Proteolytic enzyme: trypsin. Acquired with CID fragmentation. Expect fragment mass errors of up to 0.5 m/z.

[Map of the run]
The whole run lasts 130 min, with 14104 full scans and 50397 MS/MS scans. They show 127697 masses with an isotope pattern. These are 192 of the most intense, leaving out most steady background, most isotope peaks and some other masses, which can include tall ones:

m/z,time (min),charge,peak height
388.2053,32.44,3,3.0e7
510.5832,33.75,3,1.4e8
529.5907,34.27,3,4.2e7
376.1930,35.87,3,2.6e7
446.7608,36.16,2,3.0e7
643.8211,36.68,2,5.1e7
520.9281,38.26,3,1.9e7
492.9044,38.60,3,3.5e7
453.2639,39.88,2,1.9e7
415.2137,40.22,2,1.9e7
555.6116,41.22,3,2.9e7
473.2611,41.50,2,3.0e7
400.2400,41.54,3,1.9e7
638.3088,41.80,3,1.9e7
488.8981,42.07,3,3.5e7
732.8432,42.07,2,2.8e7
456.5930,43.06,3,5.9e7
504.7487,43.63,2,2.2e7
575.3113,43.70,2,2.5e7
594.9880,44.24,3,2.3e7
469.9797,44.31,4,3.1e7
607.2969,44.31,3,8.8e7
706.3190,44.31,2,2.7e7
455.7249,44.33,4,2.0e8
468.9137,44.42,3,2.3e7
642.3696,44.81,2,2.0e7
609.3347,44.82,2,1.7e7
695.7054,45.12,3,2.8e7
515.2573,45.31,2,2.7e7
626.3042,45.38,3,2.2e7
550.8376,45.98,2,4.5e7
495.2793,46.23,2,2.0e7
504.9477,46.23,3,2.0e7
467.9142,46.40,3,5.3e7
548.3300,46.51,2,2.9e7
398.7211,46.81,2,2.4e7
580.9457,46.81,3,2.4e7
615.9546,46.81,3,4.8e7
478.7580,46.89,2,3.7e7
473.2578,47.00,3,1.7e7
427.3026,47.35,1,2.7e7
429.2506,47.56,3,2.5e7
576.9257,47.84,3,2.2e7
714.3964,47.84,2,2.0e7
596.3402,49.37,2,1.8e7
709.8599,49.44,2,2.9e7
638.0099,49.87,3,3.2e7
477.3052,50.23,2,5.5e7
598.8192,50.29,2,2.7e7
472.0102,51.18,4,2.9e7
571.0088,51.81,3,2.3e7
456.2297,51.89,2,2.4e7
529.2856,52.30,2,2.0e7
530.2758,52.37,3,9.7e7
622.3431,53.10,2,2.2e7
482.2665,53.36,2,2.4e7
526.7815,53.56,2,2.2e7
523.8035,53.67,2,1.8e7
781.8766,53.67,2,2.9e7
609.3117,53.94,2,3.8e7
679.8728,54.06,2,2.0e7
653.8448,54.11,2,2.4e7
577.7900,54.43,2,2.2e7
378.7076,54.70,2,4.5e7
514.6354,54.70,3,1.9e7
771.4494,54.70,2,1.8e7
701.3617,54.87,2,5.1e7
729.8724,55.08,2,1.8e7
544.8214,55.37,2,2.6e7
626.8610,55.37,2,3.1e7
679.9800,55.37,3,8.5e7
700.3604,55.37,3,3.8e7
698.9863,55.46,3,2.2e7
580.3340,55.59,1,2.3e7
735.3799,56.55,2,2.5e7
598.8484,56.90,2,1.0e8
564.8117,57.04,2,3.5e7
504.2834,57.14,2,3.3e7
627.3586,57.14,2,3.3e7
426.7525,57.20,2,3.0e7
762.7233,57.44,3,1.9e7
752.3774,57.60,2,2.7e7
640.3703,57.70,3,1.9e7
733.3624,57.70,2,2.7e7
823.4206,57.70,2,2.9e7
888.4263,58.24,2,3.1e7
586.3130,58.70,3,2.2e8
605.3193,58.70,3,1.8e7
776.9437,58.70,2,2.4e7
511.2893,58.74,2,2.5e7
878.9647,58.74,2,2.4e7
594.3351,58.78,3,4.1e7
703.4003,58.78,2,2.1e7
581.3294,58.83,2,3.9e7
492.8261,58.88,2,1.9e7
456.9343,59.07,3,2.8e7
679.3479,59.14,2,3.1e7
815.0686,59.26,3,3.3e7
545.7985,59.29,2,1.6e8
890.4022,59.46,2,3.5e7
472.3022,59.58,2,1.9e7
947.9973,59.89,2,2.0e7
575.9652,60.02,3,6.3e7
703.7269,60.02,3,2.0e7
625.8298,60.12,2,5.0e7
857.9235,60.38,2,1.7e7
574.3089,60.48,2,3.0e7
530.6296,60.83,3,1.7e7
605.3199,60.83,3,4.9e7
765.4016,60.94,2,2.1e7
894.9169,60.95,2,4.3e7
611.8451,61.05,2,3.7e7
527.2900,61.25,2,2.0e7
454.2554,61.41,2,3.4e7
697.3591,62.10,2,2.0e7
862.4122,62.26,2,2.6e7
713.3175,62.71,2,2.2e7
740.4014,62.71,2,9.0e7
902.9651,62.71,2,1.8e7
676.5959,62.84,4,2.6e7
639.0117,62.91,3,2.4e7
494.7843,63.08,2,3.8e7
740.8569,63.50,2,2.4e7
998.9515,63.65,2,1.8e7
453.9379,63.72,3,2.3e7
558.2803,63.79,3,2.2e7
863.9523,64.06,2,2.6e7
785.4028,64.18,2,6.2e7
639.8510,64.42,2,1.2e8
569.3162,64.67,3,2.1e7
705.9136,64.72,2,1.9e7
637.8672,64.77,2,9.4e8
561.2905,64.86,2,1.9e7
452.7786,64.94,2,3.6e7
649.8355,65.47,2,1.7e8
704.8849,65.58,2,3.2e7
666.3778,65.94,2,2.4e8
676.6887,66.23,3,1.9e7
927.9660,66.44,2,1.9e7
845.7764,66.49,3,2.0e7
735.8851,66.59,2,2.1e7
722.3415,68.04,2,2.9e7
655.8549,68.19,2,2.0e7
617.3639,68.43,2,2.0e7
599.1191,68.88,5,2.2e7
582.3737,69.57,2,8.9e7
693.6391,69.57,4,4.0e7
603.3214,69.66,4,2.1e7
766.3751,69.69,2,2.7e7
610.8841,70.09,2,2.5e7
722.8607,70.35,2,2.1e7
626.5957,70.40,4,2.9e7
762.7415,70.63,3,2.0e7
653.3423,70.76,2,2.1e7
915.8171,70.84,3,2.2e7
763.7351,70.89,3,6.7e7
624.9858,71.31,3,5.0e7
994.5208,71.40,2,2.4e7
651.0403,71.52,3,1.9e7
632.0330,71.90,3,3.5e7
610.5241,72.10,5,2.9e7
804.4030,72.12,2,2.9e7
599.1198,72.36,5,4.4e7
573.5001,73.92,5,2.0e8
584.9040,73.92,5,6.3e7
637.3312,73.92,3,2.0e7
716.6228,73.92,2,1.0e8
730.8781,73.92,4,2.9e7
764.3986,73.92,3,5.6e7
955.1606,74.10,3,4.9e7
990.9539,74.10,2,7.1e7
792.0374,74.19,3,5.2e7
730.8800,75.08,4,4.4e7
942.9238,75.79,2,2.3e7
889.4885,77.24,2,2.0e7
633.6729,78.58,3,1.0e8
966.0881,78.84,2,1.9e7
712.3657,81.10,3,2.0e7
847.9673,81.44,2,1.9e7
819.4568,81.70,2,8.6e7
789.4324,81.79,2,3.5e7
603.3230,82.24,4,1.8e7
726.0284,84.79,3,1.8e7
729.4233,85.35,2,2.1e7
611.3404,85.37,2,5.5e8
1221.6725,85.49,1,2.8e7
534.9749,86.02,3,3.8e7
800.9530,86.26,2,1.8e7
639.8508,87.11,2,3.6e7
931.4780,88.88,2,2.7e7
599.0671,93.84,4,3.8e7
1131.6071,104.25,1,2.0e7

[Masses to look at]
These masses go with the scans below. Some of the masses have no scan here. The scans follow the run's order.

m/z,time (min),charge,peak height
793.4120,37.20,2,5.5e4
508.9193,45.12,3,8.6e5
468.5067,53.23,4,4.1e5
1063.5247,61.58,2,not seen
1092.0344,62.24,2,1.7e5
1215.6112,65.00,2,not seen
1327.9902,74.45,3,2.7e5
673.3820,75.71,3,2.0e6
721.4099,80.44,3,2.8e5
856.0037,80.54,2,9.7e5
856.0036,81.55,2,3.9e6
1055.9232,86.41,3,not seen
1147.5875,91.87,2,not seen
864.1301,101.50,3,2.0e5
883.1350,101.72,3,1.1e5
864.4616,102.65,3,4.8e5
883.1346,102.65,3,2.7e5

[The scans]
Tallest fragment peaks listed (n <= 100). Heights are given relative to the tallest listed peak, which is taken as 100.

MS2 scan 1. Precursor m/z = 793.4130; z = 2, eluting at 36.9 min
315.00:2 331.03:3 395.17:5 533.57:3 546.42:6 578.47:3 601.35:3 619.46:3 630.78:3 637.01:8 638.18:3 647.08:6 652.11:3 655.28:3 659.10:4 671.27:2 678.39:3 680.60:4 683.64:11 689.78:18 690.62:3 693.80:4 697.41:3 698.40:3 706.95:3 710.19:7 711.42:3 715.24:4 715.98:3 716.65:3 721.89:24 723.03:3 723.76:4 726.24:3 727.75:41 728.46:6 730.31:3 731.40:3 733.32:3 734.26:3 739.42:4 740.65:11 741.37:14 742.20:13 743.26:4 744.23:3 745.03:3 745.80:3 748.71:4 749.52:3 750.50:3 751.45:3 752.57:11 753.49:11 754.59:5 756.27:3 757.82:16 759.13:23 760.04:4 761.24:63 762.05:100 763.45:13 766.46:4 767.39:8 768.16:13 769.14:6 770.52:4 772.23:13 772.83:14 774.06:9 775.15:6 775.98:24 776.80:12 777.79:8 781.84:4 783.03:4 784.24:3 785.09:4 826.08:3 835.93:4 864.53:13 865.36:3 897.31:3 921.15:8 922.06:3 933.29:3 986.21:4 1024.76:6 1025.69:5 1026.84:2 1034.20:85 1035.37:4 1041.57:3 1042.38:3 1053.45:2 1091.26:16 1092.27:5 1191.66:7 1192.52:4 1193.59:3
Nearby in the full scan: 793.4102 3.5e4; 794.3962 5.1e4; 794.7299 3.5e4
Possible peptides: {"RLQAFQGYQVTM[Oxidation]K": "very likely, 90%"}
Ions assigned: y3 = 395.17, y6-H2O = 767.39, b10 = 1191.66, b10 isotope = 1192.52

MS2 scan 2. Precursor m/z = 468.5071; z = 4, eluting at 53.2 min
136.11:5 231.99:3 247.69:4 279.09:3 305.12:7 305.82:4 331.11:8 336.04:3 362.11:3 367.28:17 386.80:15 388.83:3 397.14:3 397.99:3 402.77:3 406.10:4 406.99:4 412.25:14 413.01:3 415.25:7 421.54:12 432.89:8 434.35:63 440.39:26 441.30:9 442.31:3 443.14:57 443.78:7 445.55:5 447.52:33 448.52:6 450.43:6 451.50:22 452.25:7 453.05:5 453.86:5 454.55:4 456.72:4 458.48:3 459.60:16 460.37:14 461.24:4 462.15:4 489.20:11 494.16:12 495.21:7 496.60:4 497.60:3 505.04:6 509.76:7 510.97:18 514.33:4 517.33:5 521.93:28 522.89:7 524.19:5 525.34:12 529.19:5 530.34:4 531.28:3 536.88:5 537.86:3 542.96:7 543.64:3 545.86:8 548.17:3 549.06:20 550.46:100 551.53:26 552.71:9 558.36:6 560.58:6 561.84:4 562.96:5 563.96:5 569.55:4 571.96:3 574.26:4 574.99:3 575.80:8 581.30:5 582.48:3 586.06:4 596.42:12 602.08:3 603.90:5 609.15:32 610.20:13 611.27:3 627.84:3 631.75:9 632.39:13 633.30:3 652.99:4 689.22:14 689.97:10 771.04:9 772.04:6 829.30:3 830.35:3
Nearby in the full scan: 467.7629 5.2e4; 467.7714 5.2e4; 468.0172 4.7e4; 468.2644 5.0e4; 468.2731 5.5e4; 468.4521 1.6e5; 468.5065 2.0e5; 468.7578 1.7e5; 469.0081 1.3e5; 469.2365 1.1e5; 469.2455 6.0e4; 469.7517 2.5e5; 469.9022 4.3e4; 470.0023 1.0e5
Possible peptides: {"ARKPLEALYGYDYLAK": "near certain, 99%"}
Ions assigned: imm Y = 136.11, y3 = 331.11, y6 2+ = 386.80, b8 2+ = 440.39, y4 = 494.16, b9 2+ = 521.93, b10 2+ = 550.46, b15 3+ = 575.80, y5 = 609.15, y5 isotope = 610.20, b11 2+ = 631.75, b12 2+ = 689.22, b13 2+ = 771.04

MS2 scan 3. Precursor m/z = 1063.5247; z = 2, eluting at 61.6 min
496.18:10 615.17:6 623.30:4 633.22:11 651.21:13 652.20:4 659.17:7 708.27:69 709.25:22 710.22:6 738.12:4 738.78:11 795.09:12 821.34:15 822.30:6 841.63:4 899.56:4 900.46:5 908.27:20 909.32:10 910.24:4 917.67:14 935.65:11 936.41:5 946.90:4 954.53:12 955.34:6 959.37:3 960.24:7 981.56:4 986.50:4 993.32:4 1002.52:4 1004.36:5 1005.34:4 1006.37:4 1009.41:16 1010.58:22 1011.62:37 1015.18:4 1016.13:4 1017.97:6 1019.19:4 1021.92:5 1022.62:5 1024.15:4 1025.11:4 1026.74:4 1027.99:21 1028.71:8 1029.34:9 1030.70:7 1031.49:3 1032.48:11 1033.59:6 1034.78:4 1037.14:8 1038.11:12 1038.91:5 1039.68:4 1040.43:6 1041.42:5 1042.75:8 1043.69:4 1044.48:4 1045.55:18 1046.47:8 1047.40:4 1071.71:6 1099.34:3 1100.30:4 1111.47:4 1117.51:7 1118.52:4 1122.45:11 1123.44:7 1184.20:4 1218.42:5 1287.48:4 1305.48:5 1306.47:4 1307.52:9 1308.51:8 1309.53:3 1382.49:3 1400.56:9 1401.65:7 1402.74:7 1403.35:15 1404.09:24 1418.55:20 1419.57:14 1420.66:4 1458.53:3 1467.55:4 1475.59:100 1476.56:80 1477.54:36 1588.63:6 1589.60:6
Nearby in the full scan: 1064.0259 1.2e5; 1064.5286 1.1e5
Possible peptides: {"YESSALPAGQLTSLPDYASR": "near certain, 99%"}
Ions assigned: y4 = 496.18, a6 = 623.30, b6-H2O = 633.22, b6 = 651.21, b6 isotope = 652.20, y6 = 708.27, y6 isotope = 709.25, y14 2+ = 738.78, y15 2+ = 795.09, y7 = 821.34, y7 isotope = 822.30, y8 = 908.27, y8 isotope = 909.32, y18 2+ = 917.67, b10 = 1004.36, b10 isotope = 1005.34, y9 = 1009.41, b11 = 1117.51, b11 isotope = 1118.52, y10 = 1122.45, y10 isotope = 1123.44, b12 = 1218.42, b13-H2O = 1287.48, b13 = 1305.48, b13 isotope = 1306.47, y12 = 1307.52, y12 isotope = 1308.51, b14-H2O = 1400.56, b14 = 1418.55, b14 isotope = 1419.57, y14 = 1475.59, y14 isotope = 1476.56

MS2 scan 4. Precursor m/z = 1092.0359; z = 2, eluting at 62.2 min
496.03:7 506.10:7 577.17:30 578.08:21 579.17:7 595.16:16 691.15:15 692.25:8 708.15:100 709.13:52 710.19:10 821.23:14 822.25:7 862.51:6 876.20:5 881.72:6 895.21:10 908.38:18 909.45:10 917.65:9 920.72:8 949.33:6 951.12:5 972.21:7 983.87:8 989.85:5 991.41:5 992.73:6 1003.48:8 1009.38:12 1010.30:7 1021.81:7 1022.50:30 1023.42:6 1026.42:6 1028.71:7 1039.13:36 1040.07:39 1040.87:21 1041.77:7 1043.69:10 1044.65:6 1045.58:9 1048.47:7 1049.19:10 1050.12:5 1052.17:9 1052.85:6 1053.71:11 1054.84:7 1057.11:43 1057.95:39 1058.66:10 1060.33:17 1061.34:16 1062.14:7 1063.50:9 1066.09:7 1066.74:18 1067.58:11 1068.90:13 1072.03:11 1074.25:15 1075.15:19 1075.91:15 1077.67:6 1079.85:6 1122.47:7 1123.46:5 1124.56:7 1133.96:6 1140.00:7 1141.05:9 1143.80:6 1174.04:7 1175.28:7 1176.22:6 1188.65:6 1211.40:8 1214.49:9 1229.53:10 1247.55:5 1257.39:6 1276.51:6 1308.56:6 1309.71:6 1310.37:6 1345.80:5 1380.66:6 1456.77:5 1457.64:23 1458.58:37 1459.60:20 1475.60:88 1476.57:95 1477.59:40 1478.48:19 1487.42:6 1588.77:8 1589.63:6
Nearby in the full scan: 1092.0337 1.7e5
Relative to scan 3, this peptide measures about 57.02 Da heavier. The peaks in common include scan 3's y7, y8, y9, y10 and y14.
Possible peptides: {"[Carbamidomethyl]-YESSALPAGQLTSLPDYASR": "likely, 70%"}
Ions assigned: b4-H2O = 506.10, b5-H2O = 577.17, b5 = 595.16, y6-NH3 or b6-NH3 = 691.15, b6 or y6 = 708.15, y7 = 821.23, y7 isotope = 822.25, b8 = 876.20, y8 = 908.38, y8 isotope = 909.45, y9-H2O = 991.41, y9 = 1009.38, y9 isotope = 1010.30, y10 = 1122.47, y10 isotope = 1123.46, a12 = 1247.55, b12-H2O = 1257.39, b14-H2O or y14-H2O = 1457.64, b14-NH3 or y14-NH3 = 1458.58, y14 = 1475.60, y14 isotope = 1476.57, y15 = 1588.77, y15 isotope = 1589.63

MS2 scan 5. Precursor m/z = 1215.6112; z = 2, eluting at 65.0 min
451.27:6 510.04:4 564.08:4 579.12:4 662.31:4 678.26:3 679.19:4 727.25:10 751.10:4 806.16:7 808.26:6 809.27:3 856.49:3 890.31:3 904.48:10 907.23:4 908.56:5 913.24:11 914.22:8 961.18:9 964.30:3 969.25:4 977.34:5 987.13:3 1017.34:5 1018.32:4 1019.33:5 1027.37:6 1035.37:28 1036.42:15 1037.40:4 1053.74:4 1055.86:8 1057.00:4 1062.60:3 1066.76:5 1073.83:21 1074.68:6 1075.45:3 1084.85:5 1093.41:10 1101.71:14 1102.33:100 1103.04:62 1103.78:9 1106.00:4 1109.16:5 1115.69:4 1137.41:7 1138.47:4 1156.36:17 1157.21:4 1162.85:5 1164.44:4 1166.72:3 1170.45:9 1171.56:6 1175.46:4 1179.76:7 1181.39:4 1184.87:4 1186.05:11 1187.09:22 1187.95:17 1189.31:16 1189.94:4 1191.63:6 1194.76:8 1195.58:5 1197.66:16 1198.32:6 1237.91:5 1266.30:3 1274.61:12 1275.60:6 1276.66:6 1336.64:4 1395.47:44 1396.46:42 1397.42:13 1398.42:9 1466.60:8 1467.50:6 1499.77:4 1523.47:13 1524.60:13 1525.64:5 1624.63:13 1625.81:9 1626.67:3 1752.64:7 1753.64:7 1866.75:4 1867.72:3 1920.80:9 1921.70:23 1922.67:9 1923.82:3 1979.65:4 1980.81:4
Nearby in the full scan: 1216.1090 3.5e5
Possible peptides: {"[Carbamidomethyl]-VAGPQPAQTGAPQGSLGEYLFER": "very likely, 85%"}
Ions assigned: b5 = 510.04, y4 = 564.08, a6 = 579.12, b7 = 678.26, y5 = 727.25, b8 = 806.16, b9-NH3 = 890.31, b9 = 907.23, y7 = 913.24, y18 2+ = 961.18, b10 = 964.30, b11-H2O = 1017.34, b11 = 1035.37, b11 isotope = 1036.42, y20 2+ = 1073.83, y21 2+ = 1102.33, y22 2+ = 1137.41, y10 = 1170.45, y10 isotope = 1171.56, y12 = 1395.47, y12 isotope = 1396.46, y13 = 1466.60, y13 isotope = 1467.50, y14 = 1523.47, y14 isotope = 1524.60, y15 = 1624.63, y15 isotope = 1625.81, y16 = 1752.64, y16 isotope = 1753.64, b19 = 1866.75, b19 isotope = 1867.72, y18 = 1920.80

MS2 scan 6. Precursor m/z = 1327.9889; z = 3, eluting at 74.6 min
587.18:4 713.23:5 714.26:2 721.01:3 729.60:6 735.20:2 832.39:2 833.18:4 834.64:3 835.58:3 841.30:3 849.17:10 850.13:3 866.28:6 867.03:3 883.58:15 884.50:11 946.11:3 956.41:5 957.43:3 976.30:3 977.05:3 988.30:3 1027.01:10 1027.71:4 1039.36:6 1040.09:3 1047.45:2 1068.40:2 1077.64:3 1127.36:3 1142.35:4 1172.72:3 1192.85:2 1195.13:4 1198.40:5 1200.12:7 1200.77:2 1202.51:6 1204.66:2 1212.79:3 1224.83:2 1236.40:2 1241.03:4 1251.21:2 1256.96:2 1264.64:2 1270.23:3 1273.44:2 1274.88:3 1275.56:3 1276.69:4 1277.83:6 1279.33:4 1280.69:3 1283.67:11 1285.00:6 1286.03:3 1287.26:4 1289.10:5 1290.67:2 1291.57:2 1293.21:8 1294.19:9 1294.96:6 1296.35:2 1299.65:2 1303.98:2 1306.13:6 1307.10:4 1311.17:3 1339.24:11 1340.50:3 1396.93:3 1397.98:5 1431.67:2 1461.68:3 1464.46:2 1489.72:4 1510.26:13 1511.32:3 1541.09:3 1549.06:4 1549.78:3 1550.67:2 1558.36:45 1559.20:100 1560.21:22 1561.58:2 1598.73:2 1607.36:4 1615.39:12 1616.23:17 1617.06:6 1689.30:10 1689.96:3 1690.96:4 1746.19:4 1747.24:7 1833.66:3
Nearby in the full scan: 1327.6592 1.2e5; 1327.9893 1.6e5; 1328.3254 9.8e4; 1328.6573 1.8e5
Possible peptides: {"VYNLDFNPPQVQGIDDITGEPLVQQEDDKPEAVAAR picked at isotope +1": "likely, 75%", "VYNLDFNPPQVQ[Deamidated]GIDDITGEPLVQQEDDKPEAVAAR": "long shot, 5%", "VYNLDFNPPQ[Deamidated]VQGIDDITGEPLVQQEDDKPEAVAAR": "long shot, 5%"}
Ions assigned under the best match: b7 = 866.28, y16 2+ = 883.58, y9 = 956.41, y9 isotope = 957.43, y19 2+ = 1027.01, y24 2+ = 1283.67, y29 2+ = 1558.36, y30 2+ = 1615.39, y31 2+ = 1689.30

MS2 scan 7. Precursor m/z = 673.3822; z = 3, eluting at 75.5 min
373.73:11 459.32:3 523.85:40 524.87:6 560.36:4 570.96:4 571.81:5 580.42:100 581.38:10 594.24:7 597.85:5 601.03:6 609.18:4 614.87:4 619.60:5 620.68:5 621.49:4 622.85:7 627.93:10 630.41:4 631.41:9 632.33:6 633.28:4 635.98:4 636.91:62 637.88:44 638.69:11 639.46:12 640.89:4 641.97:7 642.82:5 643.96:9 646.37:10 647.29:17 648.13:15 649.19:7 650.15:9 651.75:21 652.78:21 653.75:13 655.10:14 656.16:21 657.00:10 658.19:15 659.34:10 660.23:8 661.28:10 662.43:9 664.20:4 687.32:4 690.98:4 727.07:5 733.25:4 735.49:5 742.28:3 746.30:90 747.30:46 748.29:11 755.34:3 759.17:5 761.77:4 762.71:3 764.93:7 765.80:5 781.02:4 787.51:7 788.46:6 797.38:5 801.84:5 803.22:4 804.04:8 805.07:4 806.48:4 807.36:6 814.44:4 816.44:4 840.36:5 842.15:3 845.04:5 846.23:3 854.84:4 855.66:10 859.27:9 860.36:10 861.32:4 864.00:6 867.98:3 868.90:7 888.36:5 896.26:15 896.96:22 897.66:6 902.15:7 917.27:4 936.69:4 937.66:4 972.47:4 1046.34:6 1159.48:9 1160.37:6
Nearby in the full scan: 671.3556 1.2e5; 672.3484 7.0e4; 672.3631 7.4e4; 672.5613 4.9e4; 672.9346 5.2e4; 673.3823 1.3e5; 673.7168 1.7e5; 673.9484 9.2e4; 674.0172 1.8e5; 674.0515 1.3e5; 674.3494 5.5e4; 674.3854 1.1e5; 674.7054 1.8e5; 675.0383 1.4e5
Possible peptides: {"[Carbamidomethyl]-FSARPSTIELIPFIIEK": "likely, 65%", "FSARPSTIE[Carbamidomethyl]LIPFIIEK": "long shot, 5%"}
Localization is not certain.
Ions assigned under the best match: y6 2+ = 373.73, b9 2+ = 523.85, b10 2+ = 580.42, b11-H2O 2+ = 627.93, y5-H2O = 631.41, b11 2+ = 636.91, y6 = 746.30, y6 isotope = 747.30, b10 = 1159.48, b10 isotope = 1160.37

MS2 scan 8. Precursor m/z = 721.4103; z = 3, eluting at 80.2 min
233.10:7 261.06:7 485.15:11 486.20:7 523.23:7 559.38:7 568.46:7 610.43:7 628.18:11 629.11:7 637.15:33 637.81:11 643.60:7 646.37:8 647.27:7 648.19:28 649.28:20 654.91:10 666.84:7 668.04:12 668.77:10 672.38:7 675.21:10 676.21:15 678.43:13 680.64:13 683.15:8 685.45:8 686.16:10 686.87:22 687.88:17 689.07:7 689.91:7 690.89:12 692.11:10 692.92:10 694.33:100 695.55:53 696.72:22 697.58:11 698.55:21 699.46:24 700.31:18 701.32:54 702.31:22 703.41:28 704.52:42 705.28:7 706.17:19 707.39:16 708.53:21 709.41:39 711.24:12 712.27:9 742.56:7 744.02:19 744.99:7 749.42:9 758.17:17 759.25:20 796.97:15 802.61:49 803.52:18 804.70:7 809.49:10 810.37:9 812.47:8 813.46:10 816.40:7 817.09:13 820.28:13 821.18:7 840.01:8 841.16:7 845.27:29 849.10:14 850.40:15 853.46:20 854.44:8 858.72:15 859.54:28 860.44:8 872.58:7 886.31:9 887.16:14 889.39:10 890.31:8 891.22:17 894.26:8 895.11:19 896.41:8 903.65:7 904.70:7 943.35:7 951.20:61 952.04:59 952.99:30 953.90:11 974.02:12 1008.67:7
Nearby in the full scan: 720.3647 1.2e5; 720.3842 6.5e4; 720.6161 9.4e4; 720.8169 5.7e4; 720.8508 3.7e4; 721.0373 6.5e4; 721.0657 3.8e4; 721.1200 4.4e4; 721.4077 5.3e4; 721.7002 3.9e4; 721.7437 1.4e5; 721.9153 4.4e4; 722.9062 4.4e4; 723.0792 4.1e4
Possible peptides: {"FLNALSLNMIRQIYPQLK": "near certain, 99%"}
Ions assigned: a2 = 233.10, b2 = 261.06, y4 = 485.15, b6 = 646.37, y5 = 648.19, b12 2+ = 701.32, b13 2+ = 758.17, y12 2+ or b7 = 759.25, y13 2+ = 802.61, y7-NH3 = 872.58, y7 = 889.39, y16 2+ = 951.20

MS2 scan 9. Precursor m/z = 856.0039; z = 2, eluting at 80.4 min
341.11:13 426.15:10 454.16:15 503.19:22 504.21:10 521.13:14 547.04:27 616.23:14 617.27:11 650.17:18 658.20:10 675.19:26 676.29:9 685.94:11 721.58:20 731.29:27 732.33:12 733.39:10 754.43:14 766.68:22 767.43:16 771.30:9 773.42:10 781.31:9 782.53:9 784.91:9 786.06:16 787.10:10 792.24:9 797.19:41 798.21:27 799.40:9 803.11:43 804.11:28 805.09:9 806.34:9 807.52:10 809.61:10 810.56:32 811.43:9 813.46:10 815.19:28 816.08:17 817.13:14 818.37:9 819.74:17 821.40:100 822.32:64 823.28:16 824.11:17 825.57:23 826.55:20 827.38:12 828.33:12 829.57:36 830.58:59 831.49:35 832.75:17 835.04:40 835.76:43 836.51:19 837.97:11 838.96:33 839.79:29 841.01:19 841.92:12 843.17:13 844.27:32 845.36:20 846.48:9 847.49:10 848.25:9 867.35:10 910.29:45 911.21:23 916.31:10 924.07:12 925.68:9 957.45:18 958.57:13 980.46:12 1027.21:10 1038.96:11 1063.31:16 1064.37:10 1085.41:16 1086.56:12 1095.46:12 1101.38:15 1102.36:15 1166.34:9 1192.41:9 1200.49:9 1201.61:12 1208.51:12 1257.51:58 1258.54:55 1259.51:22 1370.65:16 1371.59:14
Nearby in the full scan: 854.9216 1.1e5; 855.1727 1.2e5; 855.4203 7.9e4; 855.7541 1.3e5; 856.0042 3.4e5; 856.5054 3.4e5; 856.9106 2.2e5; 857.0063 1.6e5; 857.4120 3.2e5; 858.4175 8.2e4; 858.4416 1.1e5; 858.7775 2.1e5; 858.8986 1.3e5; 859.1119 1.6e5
Possible peptides: unknown

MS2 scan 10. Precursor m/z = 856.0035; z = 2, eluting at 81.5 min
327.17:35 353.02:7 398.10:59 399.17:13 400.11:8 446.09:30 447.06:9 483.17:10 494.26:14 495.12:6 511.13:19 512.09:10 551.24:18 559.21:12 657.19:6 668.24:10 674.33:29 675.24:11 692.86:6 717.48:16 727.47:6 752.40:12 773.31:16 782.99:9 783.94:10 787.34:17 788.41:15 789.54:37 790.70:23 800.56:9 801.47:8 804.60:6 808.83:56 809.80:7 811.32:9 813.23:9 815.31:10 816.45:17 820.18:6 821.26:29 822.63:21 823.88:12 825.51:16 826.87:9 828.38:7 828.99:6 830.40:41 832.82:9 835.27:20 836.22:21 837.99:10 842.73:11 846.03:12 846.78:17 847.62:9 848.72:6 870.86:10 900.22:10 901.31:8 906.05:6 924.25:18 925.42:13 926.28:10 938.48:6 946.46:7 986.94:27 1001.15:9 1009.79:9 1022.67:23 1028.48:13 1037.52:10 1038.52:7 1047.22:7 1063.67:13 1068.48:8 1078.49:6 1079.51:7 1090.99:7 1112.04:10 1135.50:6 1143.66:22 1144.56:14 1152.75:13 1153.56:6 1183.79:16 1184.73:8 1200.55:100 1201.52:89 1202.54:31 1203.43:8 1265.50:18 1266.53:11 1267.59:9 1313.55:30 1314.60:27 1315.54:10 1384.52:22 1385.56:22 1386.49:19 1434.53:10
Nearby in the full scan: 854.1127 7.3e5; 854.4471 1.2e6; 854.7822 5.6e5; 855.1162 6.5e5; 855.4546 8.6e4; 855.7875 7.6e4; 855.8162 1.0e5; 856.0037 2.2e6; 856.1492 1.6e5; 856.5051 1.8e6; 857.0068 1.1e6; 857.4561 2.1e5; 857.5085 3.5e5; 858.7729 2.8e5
Possible peptides: {"[Carbamidomethyl]-IGVAIGDQILDLSVIK": "likely, 70%"}
Ions assigned: b3 = 327.17, b4 = 398.10, b4 isotope = 399.17, y4 = 446.09, y4 isotope = 447.06, a5 = 483.17, b5 = 511.13, y5 = 559.21, y6 = 674.33, y6 isotope = 675.24, y13 2+ = 692.86, y7 = 787.34, b8 = 811.32, precursor-H2O 2+ = 846.78, b9 = 924.25, b9 isotope = 925.42, y9 = 1028.48, b10 = 1037.52, b10 isotope = 1038.52, b11-NH3 = 1135.50, y10 = 1143.66, y10 isotope = 1144.56, y11 = 1200.55, y11 isotope = 1201.52, b12 = 1265.50, b12 isotope = 1266.53, y12 = 1313.55, y12 isotope = 1314.60, y13 = 1384.52, y13 isotope = 1385.56

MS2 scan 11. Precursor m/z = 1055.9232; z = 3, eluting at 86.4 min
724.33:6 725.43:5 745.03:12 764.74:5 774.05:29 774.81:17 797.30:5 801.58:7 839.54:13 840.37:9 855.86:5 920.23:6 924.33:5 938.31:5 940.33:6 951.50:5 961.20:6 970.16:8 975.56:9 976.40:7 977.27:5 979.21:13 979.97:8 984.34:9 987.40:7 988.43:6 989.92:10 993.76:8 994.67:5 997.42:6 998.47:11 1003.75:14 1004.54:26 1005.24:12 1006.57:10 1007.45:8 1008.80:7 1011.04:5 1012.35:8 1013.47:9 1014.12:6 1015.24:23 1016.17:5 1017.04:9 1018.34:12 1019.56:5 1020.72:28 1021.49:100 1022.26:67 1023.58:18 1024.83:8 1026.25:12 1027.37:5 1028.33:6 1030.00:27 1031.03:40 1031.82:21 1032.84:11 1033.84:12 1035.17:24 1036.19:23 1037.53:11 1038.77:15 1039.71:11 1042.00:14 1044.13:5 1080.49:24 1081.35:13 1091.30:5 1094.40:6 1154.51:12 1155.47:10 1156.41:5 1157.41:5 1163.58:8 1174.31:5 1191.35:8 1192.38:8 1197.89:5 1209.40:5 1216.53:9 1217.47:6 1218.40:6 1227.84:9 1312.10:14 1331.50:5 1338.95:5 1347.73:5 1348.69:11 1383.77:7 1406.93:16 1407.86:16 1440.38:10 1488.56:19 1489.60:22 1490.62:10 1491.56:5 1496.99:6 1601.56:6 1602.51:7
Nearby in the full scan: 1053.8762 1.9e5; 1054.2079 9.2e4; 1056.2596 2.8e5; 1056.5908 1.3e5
Possible peptides: {"[Carbamidomethyl]-LRVQELSLSAPLTVLPTVTC[Carbamidomethyl]EDTIAILR": "long shot, 25%"}
Ions assigned: y13 2+ = 745.03, b15 2+ = 839.54, y18 2+ = 1006.57, b19 2+ = 1038.77, y19 2+ = 1042.00, b10 = 1154.51, b10 isotope = 1155.47

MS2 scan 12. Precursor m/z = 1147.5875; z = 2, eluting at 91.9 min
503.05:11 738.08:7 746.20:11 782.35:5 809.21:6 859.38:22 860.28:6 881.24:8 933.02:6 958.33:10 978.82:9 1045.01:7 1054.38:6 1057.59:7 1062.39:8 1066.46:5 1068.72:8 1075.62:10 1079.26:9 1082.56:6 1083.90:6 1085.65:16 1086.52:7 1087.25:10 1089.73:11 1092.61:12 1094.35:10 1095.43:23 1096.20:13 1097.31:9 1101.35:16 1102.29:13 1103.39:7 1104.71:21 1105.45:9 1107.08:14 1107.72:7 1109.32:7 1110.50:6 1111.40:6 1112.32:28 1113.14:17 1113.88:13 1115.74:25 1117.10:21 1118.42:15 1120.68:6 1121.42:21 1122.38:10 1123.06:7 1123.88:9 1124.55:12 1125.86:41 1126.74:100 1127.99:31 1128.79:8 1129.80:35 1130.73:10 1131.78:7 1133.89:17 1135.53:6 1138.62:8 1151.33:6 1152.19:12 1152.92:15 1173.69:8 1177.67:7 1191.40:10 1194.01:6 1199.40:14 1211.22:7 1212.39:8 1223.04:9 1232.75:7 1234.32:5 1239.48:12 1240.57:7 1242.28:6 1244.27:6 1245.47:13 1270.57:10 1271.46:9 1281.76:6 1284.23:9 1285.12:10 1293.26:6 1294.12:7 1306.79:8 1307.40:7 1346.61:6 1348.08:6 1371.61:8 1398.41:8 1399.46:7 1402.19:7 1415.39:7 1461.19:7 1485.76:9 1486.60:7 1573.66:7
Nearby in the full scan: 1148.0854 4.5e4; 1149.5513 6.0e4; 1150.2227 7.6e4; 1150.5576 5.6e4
Possible peptides: {"[Acetyl]-MFC[Carbamidomethyl]LQSSQALQVLENSLRK": "very likely, 90%"}
Ions assigned: y4 = 503.05, y6 = 746.20, b6 = 809.21, y7 = 859.38, y7 isotope = 860.28, y8 = 958.33, b9 = 1095.43, precursor-H2O 2+ = 1138.62, b10-NH3 = 1191.40, y10 = 1199.40, y11 = 1270.57, y11 isotope = 1271.46, y13 = 1485.76, y13 isotope = 1486.60

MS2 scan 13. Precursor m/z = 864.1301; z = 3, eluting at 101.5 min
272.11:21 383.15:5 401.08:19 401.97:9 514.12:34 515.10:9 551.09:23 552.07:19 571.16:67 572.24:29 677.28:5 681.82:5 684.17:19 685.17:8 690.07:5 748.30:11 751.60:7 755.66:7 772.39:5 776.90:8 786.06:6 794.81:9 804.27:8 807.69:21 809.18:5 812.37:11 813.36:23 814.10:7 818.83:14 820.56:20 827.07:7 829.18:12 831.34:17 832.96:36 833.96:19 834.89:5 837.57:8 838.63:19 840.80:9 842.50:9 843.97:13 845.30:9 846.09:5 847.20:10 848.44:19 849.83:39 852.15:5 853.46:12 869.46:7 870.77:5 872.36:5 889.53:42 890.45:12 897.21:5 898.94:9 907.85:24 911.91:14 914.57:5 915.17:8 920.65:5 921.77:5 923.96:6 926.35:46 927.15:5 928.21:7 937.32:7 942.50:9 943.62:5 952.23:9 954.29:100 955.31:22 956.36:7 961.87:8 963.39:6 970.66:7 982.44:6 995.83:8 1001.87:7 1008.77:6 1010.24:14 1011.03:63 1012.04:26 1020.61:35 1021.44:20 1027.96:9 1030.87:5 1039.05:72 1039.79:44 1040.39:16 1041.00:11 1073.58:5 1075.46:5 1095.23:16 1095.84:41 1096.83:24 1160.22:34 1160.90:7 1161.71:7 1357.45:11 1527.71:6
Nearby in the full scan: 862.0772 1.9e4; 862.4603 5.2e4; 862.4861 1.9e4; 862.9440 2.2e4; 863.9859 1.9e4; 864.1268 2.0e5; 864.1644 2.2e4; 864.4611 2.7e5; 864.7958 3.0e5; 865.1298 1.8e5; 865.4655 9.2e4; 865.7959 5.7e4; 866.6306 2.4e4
Possible peptides: {"GLPPWPQLNQLEQYLEIGLEPR": "near certain, 99%"}
Ions assigned: y2 = 272.11, y3-H2O = 383.15, y3 = 401.08, y4 = 514.12, y4 isotope = 515.10, b5 = 551.09, y5 = 571.16, y5 isotope = 572.24, y6 = 684.17, y6 isotope = 685.17, a7 = 748.30, y13 2+ = 794.81, y7 = 813.36, b14 2+ = 832.96, y14-H2O 2+ = 842.50, b8-NH3 = 872.36, b15 2+ or b8 = 889.53, y15-H2O 2+ = 898.94, y15 2+ = 907.85, y8 = 926.35, y8 isotope = 927.15, b16 2+ = 954.29, b17 2+ = 1011.03, y17 2+ = 1020.61, b18 2+ = 1039.05, b19 2+ = 1095.84, b20 2+ = 1160.22

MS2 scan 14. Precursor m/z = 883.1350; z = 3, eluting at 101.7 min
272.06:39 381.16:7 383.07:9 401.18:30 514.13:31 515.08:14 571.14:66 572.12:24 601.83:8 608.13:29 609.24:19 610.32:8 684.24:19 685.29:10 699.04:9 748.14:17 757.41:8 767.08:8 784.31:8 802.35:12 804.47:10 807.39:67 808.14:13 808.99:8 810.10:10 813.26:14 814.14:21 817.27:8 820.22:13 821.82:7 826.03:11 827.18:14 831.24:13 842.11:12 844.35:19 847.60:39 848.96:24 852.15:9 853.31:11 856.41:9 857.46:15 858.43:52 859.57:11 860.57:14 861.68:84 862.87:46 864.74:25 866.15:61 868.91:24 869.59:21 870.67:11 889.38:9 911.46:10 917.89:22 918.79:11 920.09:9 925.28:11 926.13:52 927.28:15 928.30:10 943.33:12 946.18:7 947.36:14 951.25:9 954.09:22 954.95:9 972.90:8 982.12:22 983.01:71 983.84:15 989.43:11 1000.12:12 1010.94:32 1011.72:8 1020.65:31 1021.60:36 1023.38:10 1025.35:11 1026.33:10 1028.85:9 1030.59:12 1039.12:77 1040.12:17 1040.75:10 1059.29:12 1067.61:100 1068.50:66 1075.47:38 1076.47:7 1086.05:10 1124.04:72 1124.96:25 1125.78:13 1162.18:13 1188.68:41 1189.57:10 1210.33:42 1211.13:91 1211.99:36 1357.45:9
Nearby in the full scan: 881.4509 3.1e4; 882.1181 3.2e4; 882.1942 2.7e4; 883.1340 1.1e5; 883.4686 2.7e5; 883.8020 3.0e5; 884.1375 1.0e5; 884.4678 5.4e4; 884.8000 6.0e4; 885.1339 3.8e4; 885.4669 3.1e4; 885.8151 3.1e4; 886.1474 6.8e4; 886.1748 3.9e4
Against scan 13, the neutral mass is about 57.01 Da heavier. The peaks in common include that scan's y2, y3, y4, y5, y6, y7 and y17 2+. Moved by the same mass, divided by the ion's charge: scan 13's b5 to 608.13, b14 2+ to 861.68, b17 2+ to 1039.12, b18 2+ to 1067.61, b19 2+ to 1124.04.
Possible peptides: {"[Carbamidomethyl]-GLPPWPQLNQLEQYLEIGLEPR": "likely, 75%"}
Ions assigned: y2 = 272.06, y3-H2O = 383.07, y3 = 401.18, y4 = 514.13, y4 isotope = 515.08, y5 = 571.14, y5 isotope = 572.12, b5 = 608.13, y6 = 684.24, y6 isotope = 685.29, y7 = 813.26, b14 2+ = 861.68, b15 2+ = 917.89, b8 = 946.18, y17 2+ = 1020.65, b17 2+ = 1039.12, b18 2+ = 1067.61, b19 2+ = 1124.04, y19 2+ = 1162.18, b20 2+ = 1188.68, y20 2+ = 1211.13

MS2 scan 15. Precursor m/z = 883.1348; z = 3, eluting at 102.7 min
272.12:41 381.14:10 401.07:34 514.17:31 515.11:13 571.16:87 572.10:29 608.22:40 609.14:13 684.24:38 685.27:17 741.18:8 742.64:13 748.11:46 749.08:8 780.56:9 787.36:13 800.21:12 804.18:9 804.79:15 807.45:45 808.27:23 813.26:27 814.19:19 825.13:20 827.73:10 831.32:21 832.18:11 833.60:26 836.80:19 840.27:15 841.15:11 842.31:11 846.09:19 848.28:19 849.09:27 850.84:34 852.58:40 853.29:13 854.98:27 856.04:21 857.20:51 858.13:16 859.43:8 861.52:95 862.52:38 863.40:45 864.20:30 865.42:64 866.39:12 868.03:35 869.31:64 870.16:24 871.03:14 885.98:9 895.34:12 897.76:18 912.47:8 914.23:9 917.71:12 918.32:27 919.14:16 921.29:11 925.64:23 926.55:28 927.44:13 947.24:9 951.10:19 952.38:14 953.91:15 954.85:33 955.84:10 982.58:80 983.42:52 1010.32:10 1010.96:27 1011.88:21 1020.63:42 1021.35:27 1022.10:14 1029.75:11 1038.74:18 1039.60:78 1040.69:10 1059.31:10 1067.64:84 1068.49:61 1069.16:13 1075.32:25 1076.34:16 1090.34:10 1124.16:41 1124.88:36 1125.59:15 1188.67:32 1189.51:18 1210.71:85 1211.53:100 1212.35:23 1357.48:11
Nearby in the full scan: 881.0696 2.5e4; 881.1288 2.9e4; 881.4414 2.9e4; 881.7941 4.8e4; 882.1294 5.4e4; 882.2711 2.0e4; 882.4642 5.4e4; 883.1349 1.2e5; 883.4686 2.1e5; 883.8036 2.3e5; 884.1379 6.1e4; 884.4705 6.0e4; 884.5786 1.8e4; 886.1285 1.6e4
Compared with scan 13, this peptide measures about 57.01 Da heavier. Shared peaks include that scan's y2, y3, y4, y5, y6, y7, y8 and y17 2+. Moved by the same mass, divided by the ion's charge: scan 13's b5 to 608.22, b14 2+ to 861.52, b16 2+ to 982.58, b18 2+ to 1067.64, b19 2+ to 1124.16.
Possible peptides: {"[Carbamidomethyl]-GLPPWPQLNQLEQYLEIGLEPR": "likely, 75%"}
Ions assigned: y2 = 272.12, y3 = 401.07, y4 = 514.17, y4 isotope = 515.11, y5 = 571.16, y5 isotope = 572.10, b5 = 608.22, b5 isotope = 609.14, y6 = 684.24, y6 isotope = 685.27, y7 = 813.26, b14-H2O 2+ = 852.58, b14 2+ = 861.52, y8 = 926.55, y8 isotope = 927.44, b16 2+ = 982.58, y17 2+ = 1020.63, b18 2+ = 1067.64, b19 2+ = 1124.16, b20 2+ or b10 = 1188.67, y20 2+ = 1210.71

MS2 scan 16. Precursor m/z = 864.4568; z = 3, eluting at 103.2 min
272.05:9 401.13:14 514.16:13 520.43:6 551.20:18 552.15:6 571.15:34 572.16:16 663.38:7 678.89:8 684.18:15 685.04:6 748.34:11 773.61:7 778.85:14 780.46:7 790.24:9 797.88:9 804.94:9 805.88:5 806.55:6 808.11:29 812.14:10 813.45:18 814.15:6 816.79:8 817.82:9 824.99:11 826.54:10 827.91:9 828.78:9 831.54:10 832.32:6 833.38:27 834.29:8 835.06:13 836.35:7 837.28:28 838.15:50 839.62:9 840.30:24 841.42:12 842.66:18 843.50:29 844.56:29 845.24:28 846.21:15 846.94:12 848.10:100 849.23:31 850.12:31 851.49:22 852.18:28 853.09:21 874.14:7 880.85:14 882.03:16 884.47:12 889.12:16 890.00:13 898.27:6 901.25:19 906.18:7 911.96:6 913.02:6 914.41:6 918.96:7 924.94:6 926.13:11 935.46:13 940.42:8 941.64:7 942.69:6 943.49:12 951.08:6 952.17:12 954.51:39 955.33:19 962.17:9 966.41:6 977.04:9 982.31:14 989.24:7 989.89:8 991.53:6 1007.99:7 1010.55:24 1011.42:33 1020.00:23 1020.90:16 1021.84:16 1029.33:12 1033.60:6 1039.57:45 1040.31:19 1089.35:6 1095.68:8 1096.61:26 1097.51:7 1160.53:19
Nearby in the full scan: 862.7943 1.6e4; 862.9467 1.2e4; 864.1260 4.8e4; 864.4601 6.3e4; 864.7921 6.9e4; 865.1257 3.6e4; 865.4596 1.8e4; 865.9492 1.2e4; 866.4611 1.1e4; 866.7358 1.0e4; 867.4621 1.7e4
Possible peptides: {"GLPPWPQLN[Deamidated]QLEQYLEIGLEPR": "long shot, 35%", "GLPPWPQLNQLEQ[Deamidated]YLEIGLEPR": "long shot, 25%", "GLPPWPQLNQ[Deamidated]LEQYLEIGLEPR": "long shot, 20%"}
Localization is not certain.
Ions assigned under the best match: y2 = 272.05, y3 = 401.13, y4 = 514.16, b5 = 551.20, b5 isotope = 552.15, y5 = 571.15, y5 isotope = 572.16, y7 = 813.45, b14 2+ = 833.38, y14 2+ = 852.18, b16 2+ = 954.51, b17 2+ = 1011.42, b18 2+ = 1039.57, b20 2+ = 1160.53

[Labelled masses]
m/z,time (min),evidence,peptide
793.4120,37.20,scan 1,RLQAFQGYQVTM[Oxidation]K
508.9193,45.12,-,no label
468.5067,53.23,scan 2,ARKPLEALYGYDYLAK
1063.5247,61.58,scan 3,YESSALPAGQLTSLPDYASR
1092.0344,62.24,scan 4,[Carbamidomethyl]-YESSALPAGQLTSLPDYASR (uncertain)
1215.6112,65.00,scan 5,[Carbamidomethyl]-VAGPQPAQTGAPQGSLGEYLFER
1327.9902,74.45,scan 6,VYNLDFNPPQVQGIDDITGEPLVQQEDDKPEAVAAR picked at isotope +1 (modification uncertain)
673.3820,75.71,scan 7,[Carbamidomethyl]-FSARPSTIELIPFIIEK (uncertain)
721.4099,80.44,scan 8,FLNALSLNMIRQIYPQLK
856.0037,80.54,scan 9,no label
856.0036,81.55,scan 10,[Carbamidomethyl]-IGVAIGDQILDLSVIK (uncertain)
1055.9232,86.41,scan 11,[Carbamidomethyl]-LRVQELSLSAPLTVLPTVTC[Carbamidomethyl]EDTIAILR (only a guess)
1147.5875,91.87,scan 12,[Acetyl]-MFC[Carbamidomethyl]LQSSQALQVLENSLRK
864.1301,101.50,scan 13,GLPPWPQLNQLEQYLEIGLEPR
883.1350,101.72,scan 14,[Carbamidomethyl]-GLPPWPQLNQLEQYLEIGLEPR (uncertain)
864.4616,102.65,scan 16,GLPPWPQLN[Deamidated]QLEQYLEIGLEPR (only a guess)
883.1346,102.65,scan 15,[Carbamidomethyl]-GLPPWPQLNQLEQYLEIGLEPR (uncertain)